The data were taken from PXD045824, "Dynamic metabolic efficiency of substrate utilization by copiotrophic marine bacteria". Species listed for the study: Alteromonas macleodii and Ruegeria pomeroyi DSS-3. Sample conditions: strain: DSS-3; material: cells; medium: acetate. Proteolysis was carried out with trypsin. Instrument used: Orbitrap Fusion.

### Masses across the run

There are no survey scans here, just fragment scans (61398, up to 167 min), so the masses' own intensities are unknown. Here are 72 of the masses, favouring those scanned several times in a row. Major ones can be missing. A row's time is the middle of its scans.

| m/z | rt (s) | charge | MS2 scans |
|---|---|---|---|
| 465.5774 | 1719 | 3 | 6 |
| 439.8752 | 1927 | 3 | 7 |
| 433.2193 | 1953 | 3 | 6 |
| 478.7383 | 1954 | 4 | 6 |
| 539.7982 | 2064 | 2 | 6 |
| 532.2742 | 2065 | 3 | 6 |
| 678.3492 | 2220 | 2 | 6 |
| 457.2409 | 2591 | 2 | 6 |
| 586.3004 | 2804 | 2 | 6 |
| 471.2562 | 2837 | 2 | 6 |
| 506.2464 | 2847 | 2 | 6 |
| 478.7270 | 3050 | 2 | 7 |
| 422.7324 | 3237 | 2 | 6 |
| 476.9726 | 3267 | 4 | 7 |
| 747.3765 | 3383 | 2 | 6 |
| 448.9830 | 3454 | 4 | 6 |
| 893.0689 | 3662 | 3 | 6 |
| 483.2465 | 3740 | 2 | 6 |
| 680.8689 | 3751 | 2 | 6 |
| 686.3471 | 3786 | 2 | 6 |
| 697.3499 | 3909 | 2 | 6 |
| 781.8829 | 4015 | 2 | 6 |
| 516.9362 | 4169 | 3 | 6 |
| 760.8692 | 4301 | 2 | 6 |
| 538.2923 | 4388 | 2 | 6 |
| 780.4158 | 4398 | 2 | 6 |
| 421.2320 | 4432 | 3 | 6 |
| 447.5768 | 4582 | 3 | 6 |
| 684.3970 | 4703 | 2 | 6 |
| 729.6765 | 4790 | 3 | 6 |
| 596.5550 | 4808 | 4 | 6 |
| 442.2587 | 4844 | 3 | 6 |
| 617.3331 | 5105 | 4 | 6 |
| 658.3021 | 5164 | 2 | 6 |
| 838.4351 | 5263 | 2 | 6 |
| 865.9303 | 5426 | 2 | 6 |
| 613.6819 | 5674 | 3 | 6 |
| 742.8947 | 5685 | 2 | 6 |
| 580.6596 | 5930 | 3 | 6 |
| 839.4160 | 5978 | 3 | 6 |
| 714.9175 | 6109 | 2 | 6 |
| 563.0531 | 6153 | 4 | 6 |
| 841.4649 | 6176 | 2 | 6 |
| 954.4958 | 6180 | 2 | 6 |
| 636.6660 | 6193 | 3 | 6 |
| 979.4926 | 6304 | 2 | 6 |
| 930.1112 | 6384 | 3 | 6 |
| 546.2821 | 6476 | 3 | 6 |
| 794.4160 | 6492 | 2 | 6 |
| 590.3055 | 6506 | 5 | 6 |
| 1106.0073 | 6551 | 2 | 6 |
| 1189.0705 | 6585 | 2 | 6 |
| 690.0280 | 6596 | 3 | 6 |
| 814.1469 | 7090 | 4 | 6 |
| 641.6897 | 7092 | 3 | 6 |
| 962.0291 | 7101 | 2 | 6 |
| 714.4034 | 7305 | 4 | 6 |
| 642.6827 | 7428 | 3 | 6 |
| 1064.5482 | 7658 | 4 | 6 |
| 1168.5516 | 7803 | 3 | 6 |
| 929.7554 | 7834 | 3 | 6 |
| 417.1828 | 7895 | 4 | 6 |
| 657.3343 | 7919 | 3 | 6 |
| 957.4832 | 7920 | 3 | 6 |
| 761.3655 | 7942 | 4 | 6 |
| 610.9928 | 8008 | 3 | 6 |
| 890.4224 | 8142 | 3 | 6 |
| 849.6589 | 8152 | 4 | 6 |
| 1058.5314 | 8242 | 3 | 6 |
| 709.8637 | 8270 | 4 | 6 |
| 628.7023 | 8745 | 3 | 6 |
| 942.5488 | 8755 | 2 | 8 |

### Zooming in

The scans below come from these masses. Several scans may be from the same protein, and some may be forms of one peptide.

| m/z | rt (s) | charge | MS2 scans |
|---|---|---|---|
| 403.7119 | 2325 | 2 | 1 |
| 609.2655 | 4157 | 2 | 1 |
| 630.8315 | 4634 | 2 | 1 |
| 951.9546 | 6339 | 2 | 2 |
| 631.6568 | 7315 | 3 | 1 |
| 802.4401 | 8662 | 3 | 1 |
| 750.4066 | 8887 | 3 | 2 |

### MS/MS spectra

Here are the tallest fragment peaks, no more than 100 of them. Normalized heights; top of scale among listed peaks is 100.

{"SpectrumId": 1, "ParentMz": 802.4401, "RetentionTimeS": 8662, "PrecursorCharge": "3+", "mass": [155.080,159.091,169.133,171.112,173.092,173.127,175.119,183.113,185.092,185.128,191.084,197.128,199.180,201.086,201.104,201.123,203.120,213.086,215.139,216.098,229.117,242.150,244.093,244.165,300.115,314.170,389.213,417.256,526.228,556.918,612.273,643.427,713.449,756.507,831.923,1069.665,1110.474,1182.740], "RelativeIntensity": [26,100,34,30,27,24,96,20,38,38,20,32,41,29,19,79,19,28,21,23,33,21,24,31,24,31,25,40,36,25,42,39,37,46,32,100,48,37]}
Sequence: PGGENAPAEATDLIAELLLLGGKR
Conf.: 0.90
Could also be: none in contention
Interpreted peaks: 1069.665 (y10); 175.119 (y1); 1110.474 (b12); 756.507 (y7); 417.256 (y4); 643.427 (y6); 1182.740 (y11); 526.228 (b6); 314.170 (IAE internal); 155.080 (b2); 244.093 (GGE internal)

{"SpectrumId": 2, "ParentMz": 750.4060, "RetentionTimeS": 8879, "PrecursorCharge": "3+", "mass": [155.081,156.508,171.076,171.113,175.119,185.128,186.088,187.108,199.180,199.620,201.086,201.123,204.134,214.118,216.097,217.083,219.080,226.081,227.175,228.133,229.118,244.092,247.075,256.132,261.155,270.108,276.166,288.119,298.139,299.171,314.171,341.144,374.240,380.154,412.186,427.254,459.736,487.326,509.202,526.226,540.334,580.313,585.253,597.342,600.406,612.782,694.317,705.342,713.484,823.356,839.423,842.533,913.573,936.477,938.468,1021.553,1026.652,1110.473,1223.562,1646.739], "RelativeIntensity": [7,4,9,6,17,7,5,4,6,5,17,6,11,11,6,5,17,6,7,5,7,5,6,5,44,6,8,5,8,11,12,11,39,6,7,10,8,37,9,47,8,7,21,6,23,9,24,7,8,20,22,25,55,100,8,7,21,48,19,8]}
Compared with scan 1, this peptide measures about 156.10 Da lighter. Recurring here: that scan's b2, b6 and b12. Shifted by that mass: that scan's y4 to 261.155 (y3 here), y6 to 487.326 (y5 here), y7 to 600.406 (y6 here), y10 to 913.573 (y9 here), y11 to 1026.652 (y10 here).
Sequence: PGGENAPAEATDLIAELLLLGGK
Conf.: 0.99
Could also be: none in contention
Interpreted peaks: 913.573 (y9); 1110.473 (b12); 526.226 (b6); 261.155 (y3); 374.240 (y4); 487.326 (y5); 842.533 (y8); 694.317 (b8); 600.406 (y6); 585.253 (PAEATD internal); 1026.652 (y10); 823.356 (b9); 1223.562 (b13); 201.086 (AE internal); 314.171 (IAE internal); 204.134 (y2); 341.144 (b4); 427.254 (LIAE internal); 509.202 (b6-NH3); 298.139 (PAE internal); 713.484 (y7); 229.118 (DL internal); 155.081 (b2); 227.175 (LI internal); 185.128 (IA internal); 226.081 (EN-H2O internal); 201.123 (DL-CO internal); 216.097 (EN-CO internal); 171.113 (LG internal); 270.108 (ATD-H2O internal); 199.180 (LI-CO internal); 288.119 (ATD internal); 244.092 (EN internal); 217.083 (TD internal); 186.088 (NA internal); 228.133 (LGG internal); 187.108 (y2-NH3)

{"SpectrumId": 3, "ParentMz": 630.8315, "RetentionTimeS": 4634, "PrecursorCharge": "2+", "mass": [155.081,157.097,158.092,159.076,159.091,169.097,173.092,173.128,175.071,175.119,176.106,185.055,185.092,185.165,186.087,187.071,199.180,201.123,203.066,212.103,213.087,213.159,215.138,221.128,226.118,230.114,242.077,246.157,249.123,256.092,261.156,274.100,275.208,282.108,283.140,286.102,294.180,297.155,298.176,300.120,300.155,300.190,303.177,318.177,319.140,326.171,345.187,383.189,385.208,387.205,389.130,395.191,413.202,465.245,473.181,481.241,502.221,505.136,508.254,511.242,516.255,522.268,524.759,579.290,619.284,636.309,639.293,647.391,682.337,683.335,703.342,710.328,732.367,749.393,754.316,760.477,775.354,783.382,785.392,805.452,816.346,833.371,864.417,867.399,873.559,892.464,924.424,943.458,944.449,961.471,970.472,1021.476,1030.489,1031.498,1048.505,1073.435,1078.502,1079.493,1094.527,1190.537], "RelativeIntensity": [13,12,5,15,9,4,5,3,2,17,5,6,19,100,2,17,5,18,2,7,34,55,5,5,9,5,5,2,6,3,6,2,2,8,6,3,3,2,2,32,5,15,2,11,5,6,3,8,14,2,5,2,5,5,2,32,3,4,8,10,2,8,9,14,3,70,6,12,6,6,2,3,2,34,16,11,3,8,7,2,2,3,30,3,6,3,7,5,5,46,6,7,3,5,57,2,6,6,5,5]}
Sequence: VISPDIGGGFGNK
Conf.: 0.99
Could also be: none in contention
Interpreted peaks: 185.165 (a2); 636.309 (y7); 1048.505 (y11); 213.159 (b2); 961.471 (y10); 749.393 (y8); 213.087 (PD internal); 300.120 (SPD internal); 481.241 (y10++); 864.417 (y9); 185.092 (SP internal); 201.123 (IS internal); 300.190 (b3); 579.290 (y6); 157.097 (SP-CO internal); 318.177 (y3); 524.759 (y11++); 522.268 (y5); 282.108 (SPD-H2O internal); 261.156 (y2); 326.171 (PDI internal); 943.458 (y10-H2O); 465.245 (y4); 413.202 (ISPD internal); 944.449 (y10-NH3); 319.140 (FGN internal); 173.128 (IS-CO internal); 619.284 (y7-NH3); 1030.489 (y11-H2O); 732.367 (y8-NH3); 298.176 (ISP internal)

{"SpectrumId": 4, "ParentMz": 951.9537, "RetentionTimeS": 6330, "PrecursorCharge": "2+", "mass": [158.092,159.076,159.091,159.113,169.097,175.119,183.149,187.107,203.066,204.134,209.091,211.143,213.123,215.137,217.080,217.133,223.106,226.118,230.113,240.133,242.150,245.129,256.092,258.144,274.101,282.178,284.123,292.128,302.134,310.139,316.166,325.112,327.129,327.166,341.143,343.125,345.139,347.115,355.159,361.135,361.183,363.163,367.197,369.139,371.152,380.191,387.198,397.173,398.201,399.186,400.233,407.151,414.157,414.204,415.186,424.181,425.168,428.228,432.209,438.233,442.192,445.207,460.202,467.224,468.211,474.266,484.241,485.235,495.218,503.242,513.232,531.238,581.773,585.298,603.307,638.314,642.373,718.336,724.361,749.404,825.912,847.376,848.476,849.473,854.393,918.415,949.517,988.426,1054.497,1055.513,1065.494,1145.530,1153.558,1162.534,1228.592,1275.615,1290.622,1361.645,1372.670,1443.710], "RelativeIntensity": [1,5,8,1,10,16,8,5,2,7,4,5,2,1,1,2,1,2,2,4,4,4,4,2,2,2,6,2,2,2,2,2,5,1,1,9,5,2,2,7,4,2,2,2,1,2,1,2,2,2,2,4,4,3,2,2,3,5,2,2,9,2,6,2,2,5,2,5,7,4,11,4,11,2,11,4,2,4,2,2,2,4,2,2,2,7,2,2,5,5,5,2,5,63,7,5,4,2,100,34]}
Sequence: GTDSVAPIPFAEDEIADR
Conf.: 0.99
Could also be: none in contention
Interpreted peaks: 1372.670 (y12); 1162.534 (y10); 1443.710 (y13); 175.119 (y1); 603.307 (y5); 581.773 (y10++); 513.232 (b6-H2O); 169.097 (AP internal); 343.125 (b4-H2O); 442.192 (b5-H2O); 183.149 (PI-CO internal); 361.135 (b4); 918.415 (y8); 284.123 (DSV-H2O internal); 460.202 (b5); 474.266 (y4); 211.143 (PI internal); 1275.615 (y11); 187.107 (SV internal); 159.076 (b2); 718.336 (y6); 245.129 (PF internal); 638.314 (y11++); 361.183 (y3); 256.092 (b3-H2O); 503.242 (a6); 531.238 (b6); 240.133 (SVA-H2O internal); 847.376 (y7); 203.066 (DS internal); 274.101 (b3); 432.209 (a5); 302.134 (DSV internal); 258.144 (SVA internal); 445.207 (PFAE internal); 316.166 (PFA internal); 282.178 (API internal); 217.133 (PF-CO internal); 585.298 (y5-H2O); 217.080 (TD internal); 159.113 (SV-CO internal); 158.092 (y1-NH3)

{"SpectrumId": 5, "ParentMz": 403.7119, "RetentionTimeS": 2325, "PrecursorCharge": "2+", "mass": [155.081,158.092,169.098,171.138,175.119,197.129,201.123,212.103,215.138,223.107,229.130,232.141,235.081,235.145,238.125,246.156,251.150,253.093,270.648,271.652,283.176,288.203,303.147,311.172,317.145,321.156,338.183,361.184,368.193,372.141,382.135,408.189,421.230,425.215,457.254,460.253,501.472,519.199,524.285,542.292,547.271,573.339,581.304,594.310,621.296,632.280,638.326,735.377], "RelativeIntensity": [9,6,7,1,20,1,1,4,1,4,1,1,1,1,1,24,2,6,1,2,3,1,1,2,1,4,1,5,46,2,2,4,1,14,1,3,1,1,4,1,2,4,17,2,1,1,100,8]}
Sequence: APGGVSYR
Conf.: 0.99
Could also be: none in contention
Interpreted peaks: 638.326 (y6); 368.193 (y7++); 175.119 (y1); 581.304 (y5); 425.215 (y3); 155.081 (PG internal); 735.377 (y7); 169.098 (b2); 158.092 (y1-NH3); 408.189 (y3-NH3); 212.103 (PGG internal); 524.285 (y4); 321.156 (y2-NH3); 311.172 (PGGV internal); 621.296 (y6-NH3); 338.183 (y2)
Likely co-fragmented peptide: LHDHEIVDAR, 3+, precursor 402.21. Ions: 246.156 (y2); 251.150 (b2); 361.184 (y3); 460.253 (y4); 573.339 (y5); 632.280 (b5)

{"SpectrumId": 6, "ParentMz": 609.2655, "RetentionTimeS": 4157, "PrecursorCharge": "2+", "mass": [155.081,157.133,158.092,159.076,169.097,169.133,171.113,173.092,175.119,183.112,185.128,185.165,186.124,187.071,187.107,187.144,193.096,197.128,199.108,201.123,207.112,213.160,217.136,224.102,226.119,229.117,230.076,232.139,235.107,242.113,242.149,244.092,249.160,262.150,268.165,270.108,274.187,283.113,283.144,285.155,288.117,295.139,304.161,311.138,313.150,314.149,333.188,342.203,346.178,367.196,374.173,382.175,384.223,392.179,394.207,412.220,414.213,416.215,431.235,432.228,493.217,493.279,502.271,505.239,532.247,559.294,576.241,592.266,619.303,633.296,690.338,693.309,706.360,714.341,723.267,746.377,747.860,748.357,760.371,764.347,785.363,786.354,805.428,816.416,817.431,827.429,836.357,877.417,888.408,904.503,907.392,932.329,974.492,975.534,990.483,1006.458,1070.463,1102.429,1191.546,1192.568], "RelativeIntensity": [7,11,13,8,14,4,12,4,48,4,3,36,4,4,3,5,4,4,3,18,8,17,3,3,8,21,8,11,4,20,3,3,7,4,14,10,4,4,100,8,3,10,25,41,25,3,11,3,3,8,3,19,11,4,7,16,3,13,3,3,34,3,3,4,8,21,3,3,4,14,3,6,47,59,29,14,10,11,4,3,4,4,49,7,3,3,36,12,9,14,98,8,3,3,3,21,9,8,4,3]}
Sequence: FYALDDC[Carbamidomethyl]GTR
Conf.: 0.99
Could also be: none in contention
Interpreted peaks: 283.144 (a2); 907.392 (y8); 175.119 (y1); 311.138 (b2); 836.357 (y7); 493.217 (y4); 723.267 (y6); 382.175 (b3); 158.092 (y1-NH3); 333.188 (y3); 1070.463 (y9)
Likely co-fragmented peptide: SGPAVVFGAGGAAR, 2+, precursor 608.82. Ions: 242.113 (b3); 313.150 (b4); 412.220 (b5); 431.235 (y5); 502.271 (y6); 559.294 (y7); 706.360 (y8); 805.428 (y9); 904.503 (y10); 975.534 (y11)

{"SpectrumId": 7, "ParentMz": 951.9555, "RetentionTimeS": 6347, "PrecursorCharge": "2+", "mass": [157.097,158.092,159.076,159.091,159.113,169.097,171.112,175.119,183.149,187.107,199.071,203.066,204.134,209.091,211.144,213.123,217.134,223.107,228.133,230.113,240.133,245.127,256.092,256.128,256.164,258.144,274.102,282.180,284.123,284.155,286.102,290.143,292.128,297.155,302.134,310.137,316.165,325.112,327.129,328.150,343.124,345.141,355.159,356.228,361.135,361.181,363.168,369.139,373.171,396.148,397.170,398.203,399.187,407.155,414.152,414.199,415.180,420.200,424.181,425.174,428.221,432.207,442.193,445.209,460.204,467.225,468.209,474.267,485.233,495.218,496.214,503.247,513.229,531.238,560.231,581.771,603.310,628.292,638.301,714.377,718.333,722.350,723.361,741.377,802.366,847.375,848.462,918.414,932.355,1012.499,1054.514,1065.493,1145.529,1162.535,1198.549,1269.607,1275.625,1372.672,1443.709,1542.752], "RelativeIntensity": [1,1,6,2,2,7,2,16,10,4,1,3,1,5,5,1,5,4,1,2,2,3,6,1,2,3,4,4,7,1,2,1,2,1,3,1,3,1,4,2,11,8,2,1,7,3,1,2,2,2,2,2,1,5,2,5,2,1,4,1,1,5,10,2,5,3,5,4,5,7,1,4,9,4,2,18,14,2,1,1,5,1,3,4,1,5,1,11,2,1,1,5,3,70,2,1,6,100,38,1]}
The same precursor as scan 4 and at about the same time. Shared peaks include that scan's y6, y7, y8, y10, y10++, y11, y12 and y13.
Sequence: GTDSVAPIPFAEDEIADR
Conf.: 0.99
Could also be: none in contention
Interpreted peaks: 1372.672 (y12); 1162.535 (y10); 1443.709 (y13); 581.771 (y10++); 175.119 (y1); 603.310 (y5); 918.414 (y8); 343.124 (b4-H2O); 183.149 (PI-CO internal); 442.193 (b5-H2O); 513.229 (b6-H2O); 361.135 (b4); 169.097 (AP internal); 284.123 (DSV-H2O internal); 256.092 (b3-H2O); 159.076 (b2); 1275.625 (y11); 211.144 (PI internal); 432.207 (a5); 460.204 (b5); 217.134 (PF-CO internal); 718.333 (y6); 1065.493 (y9); 847.375 (y7); 474.267 (y4); 531.238 (b6); 282.180 (API internal); 274.102 (b3); 503.247 (a6); 187.107 (SV internal); 741.377 (b8); 203.066 (DS internal); 258.144 (SVA internal); 316.165 (PFA internal); 361.181 (y3); 723.361 (b8-H2O); 245.127 (PF internal); 302.134 (DSV internal); 628.292 (b7); 445.209 (PFAE internal); 240.133 (SVA-H2O internal); 171.112 (VA internal); 373.171 (DSVA internal); 159.113 (SV-CO internal); 560.231 (PFAED internal); 722.350 (y13++); 290.143 (y2); 158.092 (y1-NH3)

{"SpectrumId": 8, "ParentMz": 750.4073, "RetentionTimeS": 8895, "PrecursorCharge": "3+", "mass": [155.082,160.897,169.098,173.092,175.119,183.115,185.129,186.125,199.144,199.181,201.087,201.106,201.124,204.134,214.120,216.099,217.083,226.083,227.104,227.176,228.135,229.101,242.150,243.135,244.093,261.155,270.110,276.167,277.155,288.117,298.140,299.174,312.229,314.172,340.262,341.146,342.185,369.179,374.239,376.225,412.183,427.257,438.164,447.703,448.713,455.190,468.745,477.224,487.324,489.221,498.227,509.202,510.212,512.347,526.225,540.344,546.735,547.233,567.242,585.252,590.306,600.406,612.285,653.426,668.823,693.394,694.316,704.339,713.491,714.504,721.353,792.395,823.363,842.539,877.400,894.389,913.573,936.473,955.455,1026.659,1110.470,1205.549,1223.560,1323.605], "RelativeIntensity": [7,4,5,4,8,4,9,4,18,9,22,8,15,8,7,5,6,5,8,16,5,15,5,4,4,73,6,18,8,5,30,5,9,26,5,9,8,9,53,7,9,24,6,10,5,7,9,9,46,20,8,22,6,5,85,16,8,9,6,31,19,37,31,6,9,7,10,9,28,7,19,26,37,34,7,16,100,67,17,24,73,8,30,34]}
Same precursor as scan 2 and at about the same time. Recurring here: scan 2's y3, y4, y5, y6, y7, y8, y9 and y10.
Sequence: PGGENAPAEATDLIAELLLLGGK
Conf.: 0.99
Could also be: none in contention
Interpreted peaks: 913.573 (y9); 526.225 (b6); 261.155 (y3); 1110.470 (b12); 374.239 (y4); 487.324 (y5); 823.363 (b9); 600.406 (y6); 842.539 (y8); 585.252 (PAEATD internal); 1223.560 (b13); 298.140 (PAE internal); 713.491 (y7); 314.172 (IAE internal); 427.257 (LIAE internal); 1026.659 (y10); 201.087 (AE internal); 509.202 (b6-NH3); 894.389 (b10); 227.176 (LI internal); 694.316 (b8); 185.129 (IA internal); 412.183 (ENAP internal); 369.179 (APAE internal); 199.181 (LI-CO internal); 341.146 (b4); 1205.549 (b13-H2O); 204.134 (y2); 455.190 (b5); 155.082 (b2); 270.110 (ATD-H2O internal); 438.164 (b5-NH3); 217.083 (TD internal); 228.135 (LGG internal); 340.262 (LLL internal); 226.083 (EN-H2O internal); 216.099 (EN-CO internal); 169.098 (AP internal); 288.117 (ATD internal); 244.093 (EN internal); 243.135 (EL internal); 186.125 (y2-H2O); 173.092 (AT internal)

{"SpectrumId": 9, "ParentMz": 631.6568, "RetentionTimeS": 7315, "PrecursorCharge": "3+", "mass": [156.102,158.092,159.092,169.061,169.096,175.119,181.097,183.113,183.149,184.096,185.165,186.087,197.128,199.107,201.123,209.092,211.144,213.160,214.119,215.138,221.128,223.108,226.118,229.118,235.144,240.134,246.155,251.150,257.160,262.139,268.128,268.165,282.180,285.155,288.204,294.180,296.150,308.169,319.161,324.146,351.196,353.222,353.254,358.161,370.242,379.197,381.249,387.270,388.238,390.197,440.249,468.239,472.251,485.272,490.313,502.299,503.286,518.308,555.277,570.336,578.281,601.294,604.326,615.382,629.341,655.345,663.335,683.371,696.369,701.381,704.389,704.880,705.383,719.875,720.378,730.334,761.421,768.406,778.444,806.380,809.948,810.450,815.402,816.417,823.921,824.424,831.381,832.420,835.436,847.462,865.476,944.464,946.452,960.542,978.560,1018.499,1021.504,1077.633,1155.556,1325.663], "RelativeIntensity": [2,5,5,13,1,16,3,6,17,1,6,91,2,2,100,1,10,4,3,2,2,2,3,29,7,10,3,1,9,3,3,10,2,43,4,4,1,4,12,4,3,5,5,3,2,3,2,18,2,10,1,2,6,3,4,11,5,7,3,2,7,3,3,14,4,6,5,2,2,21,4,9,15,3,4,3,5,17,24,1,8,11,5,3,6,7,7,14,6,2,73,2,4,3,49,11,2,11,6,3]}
Sequence: DLEPLGLHWMPTLAGDK
Conf.: 0.99
Could also be: none in contention
Interpreted peaks: 201.123 (a2); 229.118 (b2); 701.381 (y7); 768.406 (y14++); 832.420 (y8); 319.161 (y3); 1018.499 (y9); 268.165 (PLG internal); 390.197 (y4); 518.308 (PLGLH internal); 824.424 (y15-H2O++ 13C); 578.281 (y10++); 1155.556 (y10); 823.921 (y15-H2O++); 159.092 (W immonium); 663.335 (y12++); 815.402 (y8-NH3); 503.286 (y5); 704.389 (PLGLHW internal); 308.169 (GLH internal); 262.139 (y2); 816.417 (b15++); 351.196 (y7++); 358.161 (b3); 1325.663 (y12); 604.326 (y6); 485.272 (y5-H2O); 555.277 (PTLAGD internal); 719.875 (y13++); 381.249 (PLGL internal); 683.371 (y7-H2O); 440.249 (PTLAG internal)

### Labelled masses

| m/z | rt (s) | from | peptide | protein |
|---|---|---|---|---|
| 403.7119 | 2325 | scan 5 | APGGVSYR | coxL-2 |
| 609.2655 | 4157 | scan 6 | FYALDDC[Carbamidomethyl]GTR | coxL-2 |
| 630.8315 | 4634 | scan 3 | VISPDIGGGFGNK | coxL-2 |
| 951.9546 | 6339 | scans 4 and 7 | GTDSVAPIPFAEDEIADR | Lipopolysaccharide export system protein LptC (Q5LWN0) |
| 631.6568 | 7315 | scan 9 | DLEPLGLHWMPTLAGDK | coxL-2 |
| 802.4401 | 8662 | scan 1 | PGGENAPAEATDLIAELLLLGGKR | Lipopolysaccharide export system protein LptC (Q5LWN0) |
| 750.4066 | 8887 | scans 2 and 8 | PGGENAPAEATDLIAELLLLGGK | Lipopolysaccharide export system protein LptC (Q5LWN0) |

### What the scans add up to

- Scans 1, 2, 4, 7 and 8: 3 peptides of Lipopolysaccharide export system protein LptC (SPO0081, Q5LWN0). These scans cover residues 35-52 and 82-105 of its 202 residues.
- Scans 3, 5, 6 and 9: 4 peptides of Carbon monoxide dehydrogenase large chain (coxL-2, Q5LQT9). These scans cover residues 83-99, 262-274, 380-387 and 680-689 of its 809 residues.